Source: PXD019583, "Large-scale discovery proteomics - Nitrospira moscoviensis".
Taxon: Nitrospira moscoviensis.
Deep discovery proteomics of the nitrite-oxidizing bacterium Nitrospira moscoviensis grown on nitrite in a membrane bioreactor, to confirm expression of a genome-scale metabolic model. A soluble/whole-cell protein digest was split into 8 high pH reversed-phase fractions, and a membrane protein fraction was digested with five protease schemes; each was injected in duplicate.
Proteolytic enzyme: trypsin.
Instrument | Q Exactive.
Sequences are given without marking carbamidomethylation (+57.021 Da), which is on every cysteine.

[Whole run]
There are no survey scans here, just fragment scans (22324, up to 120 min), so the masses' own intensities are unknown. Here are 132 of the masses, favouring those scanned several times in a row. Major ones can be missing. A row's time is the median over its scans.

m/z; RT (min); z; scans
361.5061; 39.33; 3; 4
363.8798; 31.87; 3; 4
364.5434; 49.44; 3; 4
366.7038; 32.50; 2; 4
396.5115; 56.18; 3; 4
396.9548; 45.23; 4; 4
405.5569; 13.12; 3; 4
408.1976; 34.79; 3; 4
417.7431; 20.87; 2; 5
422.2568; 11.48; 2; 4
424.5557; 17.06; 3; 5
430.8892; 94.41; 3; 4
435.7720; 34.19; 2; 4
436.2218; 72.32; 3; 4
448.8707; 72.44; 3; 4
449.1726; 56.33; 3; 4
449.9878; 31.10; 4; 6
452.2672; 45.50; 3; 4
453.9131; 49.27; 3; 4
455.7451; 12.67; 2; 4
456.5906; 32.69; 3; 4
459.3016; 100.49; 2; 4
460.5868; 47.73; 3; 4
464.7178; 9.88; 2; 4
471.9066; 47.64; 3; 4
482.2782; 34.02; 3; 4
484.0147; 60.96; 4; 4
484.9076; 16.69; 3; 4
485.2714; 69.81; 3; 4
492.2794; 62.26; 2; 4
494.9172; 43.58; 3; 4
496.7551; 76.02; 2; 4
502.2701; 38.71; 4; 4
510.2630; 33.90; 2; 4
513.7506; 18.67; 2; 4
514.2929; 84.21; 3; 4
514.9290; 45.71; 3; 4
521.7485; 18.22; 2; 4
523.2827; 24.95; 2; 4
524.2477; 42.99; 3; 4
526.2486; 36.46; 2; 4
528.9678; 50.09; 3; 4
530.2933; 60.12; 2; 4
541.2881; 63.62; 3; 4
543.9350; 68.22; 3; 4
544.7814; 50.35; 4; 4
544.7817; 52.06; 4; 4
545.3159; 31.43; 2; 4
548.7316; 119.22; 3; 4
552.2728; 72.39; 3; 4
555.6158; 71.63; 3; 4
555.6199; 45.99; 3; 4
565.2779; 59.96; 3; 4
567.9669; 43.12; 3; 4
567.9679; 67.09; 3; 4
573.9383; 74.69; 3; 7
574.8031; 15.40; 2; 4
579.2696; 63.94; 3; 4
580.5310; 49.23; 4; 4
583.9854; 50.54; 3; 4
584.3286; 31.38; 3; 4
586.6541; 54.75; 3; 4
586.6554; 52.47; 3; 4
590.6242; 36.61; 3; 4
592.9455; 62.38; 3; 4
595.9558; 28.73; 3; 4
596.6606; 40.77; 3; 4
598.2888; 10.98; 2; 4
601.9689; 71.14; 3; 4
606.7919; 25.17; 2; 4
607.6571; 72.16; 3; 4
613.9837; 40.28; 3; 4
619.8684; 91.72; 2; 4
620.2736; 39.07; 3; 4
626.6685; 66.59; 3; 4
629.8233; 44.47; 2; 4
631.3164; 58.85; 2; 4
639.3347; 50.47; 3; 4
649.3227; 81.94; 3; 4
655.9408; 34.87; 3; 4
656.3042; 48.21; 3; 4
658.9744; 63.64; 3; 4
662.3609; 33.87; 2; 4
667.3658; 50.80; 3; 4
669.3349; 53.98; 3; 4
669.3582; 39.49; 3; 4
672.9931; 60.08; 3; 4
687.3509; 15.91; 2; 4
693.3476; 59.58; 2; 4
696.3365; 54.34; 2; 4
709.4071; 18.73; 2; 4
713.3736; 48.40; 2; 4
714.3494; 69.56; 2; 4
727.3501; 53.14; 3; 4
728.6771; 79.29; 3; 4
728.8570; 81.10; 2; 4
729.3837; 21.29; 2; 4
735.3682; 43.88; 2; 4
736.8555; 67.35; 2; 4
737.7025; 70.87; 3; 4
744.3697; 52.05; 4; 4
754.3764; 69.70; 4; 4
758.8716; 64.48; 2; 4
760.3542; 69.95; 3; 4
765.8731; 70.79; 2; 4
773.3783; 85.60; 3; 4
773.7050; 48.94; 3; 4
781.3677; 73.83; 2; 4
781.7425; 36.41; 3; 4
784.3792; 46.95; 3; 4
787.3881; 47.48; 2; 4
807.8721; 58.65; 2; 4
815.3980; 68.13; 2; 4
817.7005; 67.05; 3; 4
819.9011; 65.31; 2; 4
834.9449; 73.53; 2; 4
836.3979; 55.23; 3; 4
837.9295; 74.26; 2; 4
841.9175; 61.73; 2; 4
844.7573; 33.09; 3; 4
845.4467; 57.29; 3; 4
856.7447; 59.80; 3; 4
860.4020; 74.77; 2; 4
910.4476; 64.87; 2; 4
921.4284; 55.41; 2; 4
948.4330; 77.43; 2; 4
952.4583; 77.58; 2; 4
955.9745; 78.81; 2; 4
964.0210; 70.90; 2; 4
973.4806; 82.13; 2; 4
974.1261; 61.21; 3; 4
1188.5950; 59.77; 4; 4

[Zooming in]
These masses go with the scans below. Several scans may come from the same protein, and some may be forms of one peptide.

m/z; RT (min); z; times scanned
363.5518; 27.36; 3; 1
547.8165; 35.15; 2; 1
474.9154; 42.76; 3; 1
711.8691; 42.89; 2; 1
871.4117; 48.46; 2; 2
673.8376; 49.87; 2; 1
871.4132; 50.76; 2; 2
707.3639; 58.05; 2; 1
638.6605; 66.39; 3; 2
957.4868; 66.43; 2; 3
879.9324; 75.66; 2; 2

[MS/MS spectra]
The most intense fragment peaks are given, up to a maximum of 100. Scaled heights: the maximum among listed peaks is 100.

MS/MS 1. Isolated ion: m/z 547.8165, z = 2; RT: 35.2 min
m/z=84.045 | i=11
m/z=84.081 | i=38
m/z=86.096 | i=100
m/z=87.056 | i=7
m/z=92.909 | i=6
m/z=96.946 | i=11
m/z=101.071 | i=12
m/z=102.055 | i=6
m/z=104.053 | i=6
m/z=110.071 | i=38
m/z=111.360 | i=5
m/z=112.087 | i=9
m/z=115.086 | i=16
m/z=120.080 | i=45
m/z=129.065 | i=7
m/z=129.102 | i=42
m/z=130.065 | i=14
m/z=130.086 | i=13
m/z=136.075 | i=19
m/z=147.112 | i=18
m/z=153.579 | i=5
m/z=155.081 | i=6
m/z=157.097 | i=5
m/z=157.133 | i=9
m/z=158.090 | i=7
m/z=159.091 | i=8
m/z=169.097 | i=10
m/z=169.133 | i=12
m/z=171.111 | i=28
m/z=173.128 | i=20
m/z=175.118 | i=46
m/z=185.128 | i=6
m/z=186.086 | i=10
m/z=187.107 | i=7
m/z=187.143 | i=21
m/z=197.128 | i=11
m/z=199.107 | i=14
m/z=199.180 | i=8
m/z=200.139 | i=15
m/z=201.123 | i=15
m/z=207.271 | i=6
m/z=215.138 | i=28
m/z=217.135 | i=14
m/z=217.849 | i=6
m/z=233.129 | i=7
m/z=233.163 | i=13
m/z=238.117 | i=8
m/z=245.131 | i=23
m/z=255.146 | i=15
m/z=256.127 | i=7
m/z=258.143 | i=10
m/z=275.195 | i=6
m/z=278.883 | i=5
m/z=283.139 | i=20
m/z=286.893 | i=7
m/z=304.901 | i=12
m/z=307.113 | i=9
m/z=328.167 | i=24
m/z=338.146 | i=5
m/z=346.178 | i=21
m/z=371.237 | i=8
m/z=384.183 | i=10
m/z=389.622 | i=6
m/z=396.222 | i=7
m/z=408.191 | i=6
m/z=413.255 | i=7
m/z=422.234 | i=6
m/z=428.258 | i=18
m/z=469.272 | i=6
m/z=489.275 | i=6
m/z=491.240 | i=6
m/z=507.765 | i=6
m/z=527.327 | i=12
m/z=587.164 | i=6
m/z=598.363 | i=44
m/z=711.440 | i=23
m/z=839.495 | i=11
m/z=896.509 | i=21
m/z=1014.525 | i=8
Possible identities: {"TPGQIAVGPVR": "99%"}
Protein: Uncharacterized protein (NITMOv2_0599, A0A0K2G7X9)
Fragment assignments: {"imm. Q-NH3": 84.045, "imm. L/I": 86.096, "imm. Q": 101.071, "imm. R-NH3": 112.087, "y1-NH3": 158.090, "a2": 171.111, "y1": 175.118, "b2": 199.107, "b3-H2O": 238.117, "b3": 256.127, "int(PGQ)": 283.139, "y3": 371.237, "b4": 384.183, "int(PGQI)": 396.222, "y4": 428.258, "y5": 527.327, "y6": 598.363, "y7": 711.440, "y8": 839.495}

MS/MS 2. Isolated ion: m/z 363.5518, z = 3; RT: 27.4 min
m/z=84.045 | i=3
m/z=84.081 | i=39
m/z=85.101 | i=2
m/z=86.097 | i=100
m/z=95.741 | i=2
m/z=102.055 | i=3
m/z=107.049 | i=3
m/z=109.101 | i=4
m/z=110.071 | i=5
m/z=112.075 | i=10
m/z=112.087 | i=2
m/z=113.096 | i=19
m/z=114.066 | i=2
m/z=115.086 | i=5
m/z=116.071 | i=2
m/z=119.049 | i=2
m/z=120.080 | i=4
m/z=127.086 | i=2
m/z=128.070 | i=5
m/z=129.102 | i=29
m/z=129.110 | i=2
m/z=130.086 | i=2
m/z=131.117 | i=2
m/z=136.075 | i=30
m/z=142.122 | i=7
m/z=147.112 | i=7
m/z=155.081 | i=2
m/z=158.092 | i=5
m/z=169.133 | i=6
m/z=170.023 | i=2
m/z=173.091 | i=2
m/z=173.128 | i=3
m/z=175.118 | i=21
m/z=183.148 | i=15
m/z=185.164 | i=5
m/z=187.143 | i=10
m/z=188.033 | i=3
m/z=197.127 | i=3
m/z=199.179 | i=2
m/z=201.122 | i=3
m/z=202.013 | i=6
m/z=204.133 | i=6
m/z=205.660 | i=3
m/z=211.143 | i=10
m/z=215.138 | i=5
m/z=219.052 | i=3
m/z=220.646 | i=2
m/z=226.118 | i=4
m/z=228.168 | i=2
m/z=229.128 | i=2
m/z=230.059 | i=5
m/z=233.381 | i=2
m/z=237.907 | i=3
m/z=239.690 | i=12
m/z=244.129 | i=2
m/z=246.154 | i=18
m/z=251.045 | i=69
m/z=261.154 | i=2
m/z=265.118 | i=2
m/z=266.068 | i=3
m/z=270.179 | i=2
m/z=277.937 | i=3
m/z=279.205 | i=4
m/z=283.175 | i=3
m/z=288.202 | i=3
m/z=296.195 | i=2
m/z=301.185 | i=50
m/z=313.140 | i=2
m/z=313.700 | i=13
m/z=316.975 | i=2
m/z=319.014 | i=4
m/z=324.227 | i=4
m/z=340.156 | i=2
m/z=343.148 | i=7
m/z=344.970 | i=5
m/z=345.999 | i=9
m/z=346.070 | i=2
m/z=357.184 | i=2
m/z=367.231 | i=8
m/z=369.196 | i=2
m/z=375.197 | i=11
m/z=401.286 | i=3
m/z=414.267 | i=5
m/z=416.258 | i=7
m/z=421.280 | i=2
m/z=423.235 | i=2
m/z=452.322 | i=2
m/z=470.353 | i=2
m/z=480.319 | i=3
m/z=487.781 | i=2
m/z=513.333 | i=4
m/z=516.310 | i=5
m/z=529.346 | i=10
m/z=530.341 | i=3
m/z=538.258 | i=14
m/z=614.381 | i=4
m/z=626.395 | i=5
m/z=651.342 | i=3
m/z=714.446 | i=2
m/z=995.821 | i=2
Possible identities: {"VKPLLYEAR": "99%"}
Protein: DUF255 domain-containing protein (NITMOv2_2100, A0A0K2GD45)
Fragment assignments: {"imm. E-H2O": 84.045, "imm. K-NH3": 84.081, "imm. L/I": 86.097, "imm. E": 102.055, "imm. R-NH3": 112.087, "imm. Y": 136.075, "y1-NH3": 158.092, "y1": 175.118, "b2-NH3": 211.143, "b2": 228.168, "y2-NH3": 229.128, "y2": 246.154, "int(PLL)": 324.227, "y3-H2O": 357.184, "y3": 375.197, "b4-NH3": 421.280, "int(KPLL)": 452.322, "y4": 538.258, "y5": 651.342, "b6": 714.446}
Apparently also in the isolation window: LTVIPGK [z=2] - y1 147.112, y2 204.133, b2 215.138, y3 301.185, y4 414.267, y5 513.333, y6 614.381

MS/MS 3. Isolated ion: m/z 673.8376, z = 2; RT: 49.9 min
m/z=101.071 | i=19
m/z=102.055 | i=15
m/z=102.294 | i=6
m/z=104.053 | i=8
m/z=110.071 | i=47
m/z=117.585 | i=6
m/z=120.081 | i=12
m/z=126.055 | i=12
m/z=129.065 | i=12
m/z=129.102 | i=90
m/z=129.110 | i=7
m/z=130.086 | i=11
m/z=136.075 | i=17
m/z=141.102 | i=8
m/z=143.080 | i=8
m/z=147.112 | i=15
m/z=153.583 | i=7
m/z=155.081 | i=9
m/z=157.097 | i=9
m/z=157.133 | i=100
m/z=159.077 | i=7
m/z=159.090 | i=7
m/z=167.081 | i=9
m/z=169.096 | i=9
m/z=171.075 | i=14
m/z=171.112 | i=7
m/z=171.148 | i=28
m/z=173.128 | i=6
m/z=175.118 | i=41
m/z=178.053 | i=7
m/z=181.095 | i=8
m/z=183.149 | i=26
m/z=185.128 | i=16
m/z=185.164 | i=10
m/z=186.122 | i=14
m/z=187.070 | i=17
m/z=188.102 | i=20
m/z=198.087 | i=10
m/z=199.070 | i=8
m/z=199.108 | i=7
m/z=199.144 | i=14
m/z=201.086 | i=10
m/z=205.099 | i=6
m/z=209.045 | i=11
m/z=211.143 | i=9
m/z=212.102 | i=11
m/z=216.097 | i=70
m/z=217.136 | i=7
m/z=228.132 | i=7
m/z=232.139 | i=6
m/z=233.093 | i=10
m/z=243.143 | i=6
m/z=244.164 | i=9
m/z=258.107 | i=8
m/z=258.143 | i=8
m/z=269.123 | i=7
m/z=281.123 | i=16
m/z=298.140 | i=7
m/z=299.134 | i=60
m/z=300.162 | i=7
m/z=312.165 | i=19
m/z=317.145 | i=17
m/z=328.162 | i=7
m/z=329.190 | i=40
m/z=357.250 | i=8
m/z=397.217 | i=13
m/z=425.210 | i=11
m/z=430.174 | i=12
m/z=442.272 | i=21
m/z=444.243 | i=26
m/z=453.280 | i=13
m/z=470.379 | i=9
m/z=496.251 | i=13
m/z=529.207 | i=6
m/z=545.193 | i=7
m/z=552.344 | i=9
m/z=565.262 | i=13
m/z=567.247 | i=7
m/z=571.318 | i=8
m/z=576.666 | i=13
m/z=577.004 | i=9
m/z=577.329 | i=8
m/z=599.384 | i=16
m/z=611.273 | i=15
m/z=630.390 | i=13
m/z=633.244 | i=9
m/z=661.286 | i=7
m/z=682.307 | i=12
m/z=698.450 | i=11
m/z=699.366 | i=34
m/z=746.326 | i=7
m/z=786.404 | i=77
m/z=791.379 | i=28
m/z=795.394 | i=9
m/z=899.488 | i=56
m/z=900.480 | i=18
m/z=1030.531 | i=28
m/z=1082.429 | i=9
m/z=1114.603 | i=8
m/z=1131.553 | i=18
Possible identities: {"NTTMLSGAELPGR": "99%"}
Protein: DUF255 domain-containing protein (NITMOv2_2100, A0A0K2GD45)
Fragment assignments: {"imm. E": 102.055, "imm. M": 104.053, "y1": 175.118, "a2": 188.102, "b2-H2O": 198.087, "b2-NH3": 199.070, "b2": 216.097, "y2": 232.139, "int(GAE)": 258.107, "int(LSG)": 258.143, "b3-H2O": 299.134, "y3-NH3": 312.165, "b3": 317.145, "y3": 329.190, "b4-H2O": 430.174, "y4": 442.272, "y5": 571.318, "y7": 699.366, "y8": 786.404, "y9": 899.488, "y10": 1030.531, "y11": 1131.553}

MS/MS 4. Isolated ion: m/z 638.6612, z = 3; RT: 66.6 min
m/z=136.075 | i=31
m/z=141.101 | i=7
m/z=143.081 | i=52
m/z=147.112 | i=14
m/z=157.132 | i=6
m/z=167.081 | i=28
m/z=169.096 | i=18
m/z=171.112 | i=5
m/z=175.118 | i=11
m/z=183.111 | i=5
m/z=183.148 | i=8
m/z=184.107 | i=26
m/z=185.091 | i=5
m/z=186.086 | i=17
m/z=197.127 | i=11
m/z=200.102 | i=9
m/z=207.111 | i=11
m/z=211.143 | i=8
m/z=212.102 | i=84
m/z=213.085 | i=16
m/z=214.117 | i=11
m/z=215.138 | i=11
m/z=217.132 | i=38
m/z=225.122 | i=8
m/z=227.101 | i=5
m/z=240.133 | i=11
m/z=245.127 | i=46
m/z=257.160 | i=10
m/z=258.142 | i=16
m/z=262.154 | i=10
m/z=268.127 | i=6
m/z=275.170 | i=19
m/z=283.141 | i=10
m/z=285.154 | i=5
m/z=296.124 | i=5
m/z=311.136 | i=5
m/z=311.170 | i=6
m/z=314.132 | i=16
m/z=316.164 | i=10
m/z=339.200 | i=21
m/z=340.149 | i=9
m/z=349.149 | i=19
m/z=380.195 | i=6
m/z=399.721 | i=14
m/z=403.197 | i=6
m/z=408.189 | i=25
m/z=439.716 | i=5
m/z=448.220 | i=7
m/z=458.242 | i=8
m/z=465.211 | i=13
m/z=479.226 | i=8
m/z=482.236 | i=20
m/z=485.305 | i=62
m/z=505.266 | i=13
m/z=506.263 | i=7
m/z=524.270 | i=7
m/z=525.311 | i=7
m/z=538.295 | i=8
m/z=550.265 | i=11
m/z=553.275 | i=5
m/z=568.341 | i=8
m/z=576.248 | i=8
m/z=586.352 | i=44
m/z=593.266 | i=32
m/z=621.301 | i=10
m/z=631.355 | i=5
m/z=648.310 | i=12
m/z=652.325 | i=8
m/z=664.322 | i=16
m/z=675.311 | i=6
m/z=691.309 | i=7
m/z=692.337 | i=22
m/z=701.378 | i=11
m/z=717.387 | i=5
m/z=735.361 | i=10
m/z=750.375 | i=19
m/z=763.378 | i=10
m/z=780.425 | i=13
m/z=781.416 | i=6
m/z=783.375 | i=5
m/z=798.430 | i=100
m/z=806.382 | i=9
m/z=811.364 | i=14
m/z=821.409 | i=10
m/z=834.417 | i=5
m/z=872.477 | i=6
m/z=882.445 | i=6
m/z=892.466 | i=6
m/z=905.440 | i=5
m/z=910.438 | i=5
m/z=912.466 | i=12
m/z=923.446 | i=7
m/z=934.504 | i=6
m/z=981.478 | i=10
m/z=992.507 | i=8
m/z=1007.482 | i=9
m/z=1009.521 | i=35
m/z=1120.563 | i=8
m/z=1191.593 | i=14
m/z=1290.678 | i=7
Possible identities: {"AAAPFYGQVPNPDTPLQK": "99%"}
Protein: Dienelactone hydrolase-like enzyme (NITMOv2_1414, A0A0K2GA41)
Fragment assignments: {"imm. Y": 136.075, "b2": 143.081, "y1": 147.112, "b3": 214.117, "int(AAP)": 240.133, "y2-H2O": 257.160, "y2-NH3": 258.142, "y2": 275.170, "int(GQV)": 285.154, "int(PDT-H2O)": 296.124, "b4": 311.170, "int(PDT)": 314.132, "int(APF)": 316.164, "int(PLQ)": 339.200, "int(YGQ)": 349.149, "y7 2+": 399.721, "int(PFY)": 408.189, "b5": 458.242, "int(PFYG)": 465.211, "int(APFY)": 479.226, "y4": 485.305, "y9 2+": 505.266, "int(PDTPL)": 524.270, "y5-H2O": 568.341, "y5": 586.352, "int(PFYGQ)": 593.266, "b6": 621.301, "int(PDTPLQ)": 652.325, "int(PFYGQV)": 692.337, "y6": 701.378, "y7-H2O": 780.425, "y7": 798.430, "b8": 806.382, "b9": 905.440, "y8": 912.466, "y9-NH3": 992.507, "y9": 1009.521}

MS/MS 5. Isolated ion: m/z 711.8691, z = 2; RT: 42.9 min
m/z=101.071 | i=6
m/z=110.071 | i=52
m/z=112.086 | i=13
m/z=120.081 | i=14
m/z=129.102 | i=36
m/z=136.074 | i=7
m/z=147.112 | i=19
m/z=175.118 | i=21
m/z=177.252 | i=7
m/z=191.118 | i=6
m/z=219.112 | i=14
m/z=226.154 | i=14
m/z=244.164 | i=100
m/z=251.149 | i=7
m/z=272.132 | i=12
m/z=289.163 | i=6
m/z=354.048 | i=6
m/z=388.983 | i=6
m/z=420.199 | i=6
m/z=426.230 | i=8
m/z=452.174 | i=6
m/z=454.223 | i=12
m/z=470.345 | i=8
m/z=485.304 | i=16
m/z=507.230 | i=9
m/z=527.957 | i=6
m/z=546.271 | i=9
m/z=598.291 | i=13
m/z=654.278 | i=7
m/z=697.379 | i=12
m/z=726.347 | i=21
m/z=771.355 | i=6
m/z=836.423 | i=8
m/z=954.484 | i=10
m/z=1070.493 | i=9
Possible identities: {"FALHEQPDAGLPK": "99%"}
Protein: TRAM domain-containing protein (NITMOv2_3471, A0A0K2GFY0)
Fragment assignments: {"imm. Q": 101.071, "imm. H": 110.071, "imm. F": 120.081, "y1-H2O": 129.102, "y1": 147.112, "a2": 191.118, "b2": 219.112, "y2-H2O": 226.154, "y2": 244.164, "int(LH)": 251.149, "int(PDAGL)": 454.223, "y5": 485.304, "y10 2+": 546.271, "b5": 598.291, "y7": 697.379, "b6": 726.347, "y9": 954.484}

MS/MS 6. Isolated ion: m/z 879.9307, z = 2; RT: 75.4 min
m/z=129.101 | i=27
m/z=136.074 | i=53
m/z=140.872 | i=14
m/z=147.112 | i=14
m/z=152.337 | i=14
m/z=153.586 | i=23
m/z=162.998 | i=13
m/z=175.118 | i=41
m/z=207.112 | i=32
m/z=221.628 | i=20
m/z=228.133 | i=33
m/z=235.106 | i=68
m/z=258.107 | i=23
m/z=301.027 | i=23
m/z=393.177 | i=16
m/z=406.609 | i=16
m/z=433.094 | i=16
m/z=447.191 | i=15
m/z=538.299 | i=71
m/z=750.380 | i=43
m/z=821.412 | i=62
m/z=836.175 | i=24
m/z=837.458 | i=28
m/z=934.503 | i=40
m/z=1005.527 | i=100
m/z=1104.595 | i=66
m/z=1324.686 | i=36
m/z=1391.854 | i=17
Possible identities: {"YAAEGYVAIAPDLYSR": "99%"}
Protein: Dienelactone hydrolase-like enzyme (NITMOv2_1414, A0A0K2GA41)
Fragment assignments: {"imm. Y": 136.074, "y1": 175.118, "a2": 207.112, "b2": 235.106, "int(AEG)": 258.107, "y4": 538.299, "y6": 750.380, "y7": 821.412, "y8": 934.503, "y9": 1005.527, "y10": 1104.595, "y12": 1324.686}

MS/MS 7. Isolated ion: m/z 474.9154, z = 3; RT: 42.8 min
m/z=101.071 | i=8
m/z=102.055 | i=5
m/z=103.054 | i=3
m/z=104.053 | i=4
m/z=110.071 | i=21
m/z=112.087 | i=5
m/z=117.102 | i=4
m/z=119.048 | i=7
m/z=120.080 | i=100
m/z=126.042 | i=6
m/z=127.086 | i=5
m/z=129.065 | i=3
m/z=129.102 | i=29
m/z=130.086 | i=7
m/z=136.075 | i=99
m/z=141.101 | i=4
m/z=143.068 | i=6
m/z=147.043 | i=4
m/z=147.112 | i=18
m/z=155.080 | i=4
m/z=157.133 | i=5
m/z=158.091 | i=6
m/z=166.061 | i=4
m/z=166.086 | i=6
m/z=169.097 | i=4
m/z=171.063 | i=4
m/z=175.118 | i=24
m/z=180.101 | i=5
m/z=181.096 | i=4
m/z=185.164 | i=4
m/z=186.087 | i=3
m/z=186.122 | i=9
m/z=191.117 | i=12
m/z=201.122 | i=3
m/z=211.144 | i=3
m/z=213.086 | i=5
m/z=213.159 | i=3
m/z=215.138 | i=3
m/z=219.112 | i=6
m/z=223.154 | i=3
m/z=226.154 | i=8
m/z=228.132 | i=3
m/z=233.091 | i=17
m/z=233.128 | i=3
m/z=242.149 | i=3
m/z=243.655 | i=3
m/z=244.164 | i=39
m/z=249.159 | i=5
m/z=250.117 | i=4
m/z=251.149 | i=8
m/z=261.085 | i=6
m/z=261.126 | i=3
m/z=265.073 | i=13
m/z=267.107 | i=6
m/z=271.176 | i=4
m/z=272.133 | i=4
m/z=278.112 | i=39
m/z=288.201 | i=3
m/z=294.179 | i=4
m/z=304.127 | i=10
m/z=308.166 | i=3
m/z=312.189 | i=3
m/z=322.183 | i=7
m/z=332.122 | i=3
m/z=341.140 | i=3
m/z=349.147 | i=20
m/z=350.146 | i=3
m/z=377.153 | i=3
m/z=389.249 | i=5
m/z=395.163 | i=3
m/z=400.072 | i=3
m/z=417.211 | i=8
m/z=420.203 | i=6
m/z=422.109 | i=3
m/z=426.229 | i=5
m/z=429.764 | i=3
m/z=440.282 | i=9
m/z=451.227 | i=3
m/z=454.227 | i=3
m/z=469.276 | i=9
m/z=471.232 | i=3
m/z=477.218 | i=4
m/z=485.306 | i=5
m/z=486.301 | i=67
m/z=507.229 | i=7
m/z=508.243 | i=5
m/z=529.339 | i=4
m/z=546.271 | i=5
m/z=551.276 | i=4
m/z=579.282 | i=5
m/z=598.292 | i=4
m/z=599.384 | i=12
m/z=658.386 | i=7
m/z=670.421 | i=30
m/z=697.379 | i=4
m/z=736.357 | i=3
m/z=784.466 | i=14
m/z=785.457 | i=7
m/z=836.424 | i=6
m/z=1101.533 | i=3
Same neutral mass as scan 5, in a different charge state and at about the same time. Shared peaks include that scan's b2, b5, y1, y2, y5, y7 and y10 2+.
Possible identities: {"FALHEQPDAGLPK": "99%"}
Protein: TRAM domain-containing protein (NITMOv2_3471, A0A0K2GFY0)
Fragment assignments: {"imm. Q": 101.071, "imm. E": 102.055, "imm. H": 110.071, "imm. F": 120.080, "y1-H2O": 129.102, "y1-NH3": 130.086, "y1": 147.112, "a2": 191.117, "b2": 219.112, "y2-H2O": 226.154, "int(AGL)": 242.149, "y2": 244.164, "int(ALH)": 322.183, "int(HEQ-H2O)": 377.153, "int(HEQ)": 395.163, "int(ALHE)": 451.227, "int(PDAGL)": 454.227, "y5": 485.306, "y10 2+": 546.271, "int(PDAGLP)": 551.276, "b5": 598.292, "y7": 697.379}

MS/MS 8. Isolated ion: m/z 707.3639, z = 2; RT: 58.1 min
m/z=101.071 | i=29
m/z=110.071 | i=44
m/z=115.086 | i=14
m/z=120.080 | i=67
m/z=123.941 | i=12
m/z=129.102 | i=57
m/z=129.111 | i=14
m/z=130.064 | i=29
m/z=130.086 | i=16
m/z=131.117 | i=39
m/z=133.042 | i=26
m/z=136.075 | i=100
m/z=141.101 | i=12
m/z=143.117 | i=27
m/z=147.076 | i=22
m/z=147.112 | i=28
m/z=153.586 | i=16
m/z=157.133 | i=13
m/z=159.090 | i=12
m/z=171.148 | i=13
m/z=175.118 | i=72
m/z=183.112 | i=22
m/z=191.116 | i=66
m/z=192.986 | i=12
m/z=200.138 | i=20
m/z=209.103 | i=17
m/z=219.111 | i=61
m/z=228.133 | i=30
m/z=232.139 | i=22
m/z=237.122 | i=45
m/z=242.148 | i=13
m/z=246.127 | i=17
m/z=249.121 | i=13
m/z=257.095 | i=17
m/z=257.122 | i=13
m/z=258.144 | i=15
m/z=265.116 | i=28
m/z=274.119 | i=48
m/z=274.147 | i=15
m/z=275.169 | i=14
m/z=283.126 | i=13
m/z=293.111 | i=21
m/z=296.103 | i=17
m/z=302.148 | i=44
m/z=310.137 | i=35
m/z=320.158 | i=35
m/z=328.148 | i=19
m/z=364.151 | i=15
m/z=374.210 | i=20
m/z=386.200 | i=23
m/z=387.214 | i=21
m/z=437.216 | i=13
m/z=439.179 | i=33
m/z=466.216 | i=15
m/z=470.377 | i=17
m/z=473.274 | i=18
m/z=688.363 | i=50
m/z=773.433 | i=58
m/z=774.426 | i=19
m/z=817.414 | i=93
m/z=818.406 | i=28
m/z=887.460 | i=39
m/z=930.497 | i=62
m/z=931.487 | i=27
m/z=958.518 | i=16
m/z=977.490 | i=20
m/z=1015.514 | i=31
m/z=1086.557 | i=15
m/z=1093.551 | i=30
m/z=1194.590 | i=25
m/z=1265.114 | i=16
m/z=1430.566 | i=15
Possible identities: {"AFTYLESQVAAGR at M+1": "90%"}
Protein: DUF255 domain-containing protein (NITMOv2_2100, A0A0K2GD45)
Fragment assignments: {"imm. Q": 101.071, "imm. F": 120.080, "imm. R": 129.111, "imm. Y": 136.075, "y1": 175.118, "a2": 191.116, "b2": 219.111, "y2": 232.139, "int(VAA)": 242.148, "b3-H2O": 302.148, "b3": 320.158, "y4": 374.210, "int(SQVA)": 386.200, "y5": 473.274, "y7": 688.363, "y8": 817.414, "y9": 930.497, "y10": 1093.551, "y11": 1194.590}

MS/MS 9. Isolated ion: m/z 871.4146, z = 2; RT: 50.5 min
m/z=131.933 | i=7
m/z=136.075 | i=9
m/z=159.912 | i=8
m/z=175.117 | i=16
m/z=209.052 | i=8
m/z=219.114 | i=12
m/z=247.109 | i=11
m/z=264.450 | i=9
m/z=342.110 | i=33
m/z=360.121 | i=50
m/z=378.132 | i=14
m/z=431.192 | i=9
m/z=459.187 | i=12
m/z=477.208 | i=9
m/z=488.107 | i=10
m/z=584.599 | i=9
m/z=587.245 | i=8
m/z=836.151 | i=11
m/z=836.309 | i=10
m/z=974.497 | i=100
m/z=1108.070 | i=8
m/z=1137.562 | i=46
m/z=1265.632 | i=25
Possible identities: {"ETM(ox)VQYPSGQVMTVR": "90%"}
Protein: Dienelactone hydrolase-like enzyme (NITMOv2_1414, A0A0K2GA41)
Fragment assignments: {"imm. Y": 136.075, "y1": 175.117, "int(M(ox)V-CO)": 219.114, "int(M(ox)V)": 247.109, "b3-H2O": 360.121, "b3": 378.132, "b4-H2O": 459.187, "b4": 477.208, "b5-H2O": 587.245, "y9": 974.497, "y10": 1137.562, "y11": 1265.632}

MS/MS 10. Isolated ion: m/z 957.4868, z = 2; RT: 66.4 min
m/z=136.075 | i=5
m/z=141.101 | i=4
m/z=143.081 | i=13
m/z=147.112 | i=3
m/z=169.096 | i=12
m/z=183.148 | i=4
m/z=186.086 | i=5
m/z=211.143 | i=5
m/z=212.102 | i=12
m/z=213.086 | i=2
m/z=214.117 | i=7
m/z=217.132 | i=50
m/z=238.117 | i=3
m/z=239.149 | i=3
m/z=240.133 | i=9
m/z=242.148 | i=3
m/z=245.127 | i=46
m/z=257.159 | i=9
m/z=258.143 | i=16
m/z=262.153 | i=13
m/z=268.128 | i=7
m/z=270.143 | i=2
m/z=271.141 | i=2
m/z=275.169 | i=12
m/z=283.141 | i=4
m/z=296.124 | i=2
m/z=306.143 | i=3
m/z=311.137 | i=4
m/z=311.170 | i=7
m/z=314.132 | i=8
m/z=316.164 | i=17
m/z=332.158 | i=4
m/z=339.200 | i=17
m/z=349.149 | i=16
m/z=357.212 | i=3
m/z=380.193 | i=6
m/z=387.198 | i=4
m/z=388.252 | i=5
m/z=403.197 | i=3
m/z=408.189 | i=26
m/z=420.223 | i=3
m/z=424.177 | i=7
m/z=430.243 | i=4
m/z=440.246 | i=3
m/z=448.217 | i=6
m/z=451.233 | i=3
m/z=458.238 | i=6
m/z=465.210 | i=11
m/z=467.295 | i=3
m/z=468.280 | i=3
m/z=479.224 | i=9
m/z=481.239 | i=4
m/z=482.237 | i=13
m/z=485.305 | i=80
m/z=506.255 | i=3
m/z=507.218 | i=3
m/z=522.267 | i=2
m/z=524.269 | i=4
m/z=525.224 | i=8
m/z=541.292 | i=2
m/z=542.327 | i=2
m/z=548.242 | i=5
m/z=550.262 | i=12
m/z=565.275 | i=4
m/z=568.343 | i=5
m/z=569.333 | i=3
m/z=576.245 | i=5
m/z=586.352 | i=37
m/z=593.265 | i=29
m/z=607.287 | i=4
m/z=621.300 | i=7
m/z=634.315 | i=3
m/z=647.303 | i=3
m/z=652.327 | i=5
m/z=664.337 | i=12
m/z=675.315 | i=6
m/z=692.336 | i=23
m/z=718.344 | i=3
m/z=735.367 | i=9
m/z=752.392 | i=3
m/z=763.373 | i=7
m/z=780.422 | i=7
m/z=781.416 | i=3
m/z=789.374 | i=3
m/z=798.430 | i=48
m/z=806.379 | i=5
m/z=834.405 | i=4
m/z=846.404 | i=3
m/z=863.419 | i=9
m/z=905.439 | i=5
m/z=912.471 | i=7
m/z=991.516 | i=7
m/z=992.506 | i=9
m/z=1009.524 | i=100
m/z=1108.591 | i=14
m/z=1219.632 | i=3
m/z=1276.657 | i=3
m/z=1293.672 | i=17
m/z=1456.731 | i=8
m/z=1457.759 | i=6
The same neutral mass as scan 4, in a different charge state and at about the same time. Shared peaks include that scan's b9, y1, y2, y4, y5, y7, y8 and y9.
Possible identities: {"AAAPFYGQVPNPDTPLQK": "99%"}
Protein: Dienelactone hydrolase-like enzyme (NITMOv2_1414, A0A0K2GA41)
Fragment assignments: {"imm. Y": 136.075, "int(AP-CO)": 141.101, "b2": 143.081, "y1": 147.112, "int(AP)": 169.096, "int(PL-CO)": 183.148, "int(GQ)": 186.086, "int(PL)": 211.143, "int(PN)": 212.102, "int(PD)": 213.086, "b3": 214.117, "int(PF-CO)": 217.132, "int(AAP)": 240.133, "int(LQ)": 242.148, "int(PF)": 245.127, "y2-H2O": 257.159, "y2-NH3": 258.143, "y2": 275.169, "int(FY-CO)": 283.141, "int(PDT-H2O)": 296.124, "int(FY)": 311.137, "b4": 311.170, "int(PDT)": 314.132, "int(APF)": 316.164, "int(PLQ)": 339.200, "int(YGQ)": 349.149, "int(AAPF)": 387.198, "y3": 388.252, "int(PFY)": 408.189, "int(PNPD)": 424.177, "a5": 430.243, "int(TPLQ)": 440.246, "int(YGQV)": 448.217, "b5": 458.238, "int(PFYG)": 465.210, "y4-H2O": 467.295, "y4-NH3": 468.280, "int(APFY)": 479.224, "y4": 485.305, "int(PDTPL)": 524.269, "int(PNPDT)": 525.224, "y5-H2O": 568.343, "y5": 586.352, "int(PFYGQ)": 593.265, "b6": 621.300, "int(PDTPLQ)": 652.327, "int(PFYGQV)": 692.336, "y7-H2O": 780.422, "y7": 798.430, "b8": 806.379, "b9": 905.439, "y8": 912.471, "y9-H2O": 991.516, "y9-NH3": 992.506, "y9": 1009.524, "y10": 1108.591, "y11-NH3": 1219.632, "y12": 1293.672, "y13": 1456.731}

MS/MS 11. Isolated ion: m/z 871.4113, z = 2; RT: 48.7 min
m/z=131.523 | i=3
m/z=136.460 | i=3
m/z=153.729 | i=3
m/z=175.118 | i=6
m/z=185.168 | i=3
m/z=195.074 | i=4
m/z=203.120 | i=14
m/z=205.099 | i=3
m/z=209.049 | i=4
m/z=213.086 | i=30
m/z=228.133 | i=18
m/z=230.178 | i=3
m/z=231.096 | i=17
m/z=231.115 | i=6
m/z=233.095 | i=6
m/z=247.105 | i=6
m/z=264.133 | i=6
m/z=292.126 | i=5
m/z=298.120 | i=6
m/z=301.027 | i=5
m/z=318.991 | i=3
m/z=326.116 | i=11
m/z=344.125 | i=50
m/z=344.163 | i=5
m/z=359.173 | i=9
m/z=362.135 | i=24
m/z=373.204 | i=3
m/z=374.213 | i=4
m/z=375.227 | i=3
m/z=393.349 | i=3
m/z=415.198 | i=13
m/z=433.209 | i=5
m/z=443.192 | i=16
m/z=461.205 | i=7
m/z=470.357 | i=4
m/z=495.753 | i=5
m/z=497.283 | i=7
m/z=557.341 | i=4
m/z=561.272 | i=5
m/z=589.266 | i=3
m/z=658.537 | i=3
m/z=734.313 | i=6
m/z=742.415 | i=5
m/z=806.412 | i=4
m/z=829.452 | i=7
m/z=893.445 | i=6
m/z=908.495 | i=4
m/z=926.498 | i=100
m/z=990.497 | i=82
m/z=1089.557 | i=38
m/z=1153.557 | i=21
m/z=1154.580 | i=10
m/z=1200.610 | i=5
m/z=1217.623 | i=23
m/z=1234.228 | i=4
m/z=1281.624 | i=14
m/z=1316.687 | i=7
Possible identities: {"ETMVQYPSGQVM(ox)TVR": "99%"}
Protein: Dienelactone hydrolase-like enzyme (NITMOv2_1414, A0A0K2GA41)
Fragment assignments: {"y1": 175.118, "int(MV-CO)": 203.120, "int(TM-CO)": 205.099, "b2-H2O": 213.086, "int(VQ)": 228.133, "b2": 231.096, "int(MV)": 231.115, "int(TM)": 233.095, "int(QY-CO)": 264.133, "int(QY)": 292.126, "b3-H2O": 344.125, "int(MVQ)": 359.173, "b3": 362.135, "y3": 375.227, "a4": 433.209, "b4-H2O": 443.192, "b4": 461.205, "y9 2+": 495.753, "y5-CH4SO": 557.341, "b5": 589.266, "b6-H2O": 734.313, "y7-CH4SO": 742.415, "y7": 806.412, "y8-CH4SO": 829.452, "y8": 893.445, "y9-CH4SO": 926.498, "y9": 990.497, "y10-CH4SO": 1089.557, "y10": 1153.557, "y11-CH4SO": 1217.623, "y11": 1281.624, "y12-CH4SO": 1316.687}

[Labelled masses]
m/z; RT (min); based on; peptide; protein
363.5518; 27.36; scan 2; VKPLLYEAR; DUF255 domain-containing protein (A0A0K2GD45)
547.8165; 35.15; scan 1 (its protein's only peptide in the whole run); TPGQIAVGPVR; Uncharacterized protein (A0A0K2G7X9) (rests on one peptide)
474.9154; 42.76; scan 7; FALHEQPDAGLPK; TRAM domain-containing protein (A0A0K2GFY0)
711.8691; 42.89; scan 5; FALHEQPDAGLPK; TRAM domain-containing protein (A0A0K2GFY0)
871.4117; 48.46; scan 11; ETMVQYPSGQVM(ox)TVR; Dienelactone hydrolase-like enzyme (A0A0K2GA41)
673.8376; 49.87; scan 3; NTTMLSGAELPGR; DUF255 domain-containing protein (A0A0K2GD45)
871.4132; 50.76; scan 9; ETM(ox)VQYPSGQVMTVR; Dienelactone hydrolase-like enzyme (A0A0K2GA41)
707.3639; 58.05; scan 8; AFTYLESQVAAGR at M+1; DUF255 domain-containing protein (A0A0K2GD45)
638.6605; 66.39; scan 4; AAAPFYGQVPNPDTPLQK; Dienelactone hydrolase-like enzyme (A0A0K2GA41)
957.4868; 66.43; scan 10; AAAPFYGQVPNPDTPLQK; Dienelactone hydrolase-like enzyme (A0A0K2GA41)
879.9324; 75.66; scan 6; YAAEGYVAIAPDLYSR; Dienelactone hydrolase-like enzyme (A0A0K2GA41)

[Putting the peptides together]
- Scans 2, 3 and 8: 3 peptides of DUF255 domain-containing protein (NITMOv2_2100, A0A0K2GD45). These scans cover residues 399-407, 696-708 and 908-920 of its 1224 residues.
- Scans 4, 6, 9, 10 and 11: 3 peptides of Dienelactone hydrolase-like enzyme (NITMOv2_1414, A0A0K2GA41). These scans cover residues 7-21, 56-71 and 141-158 of its 235 residues.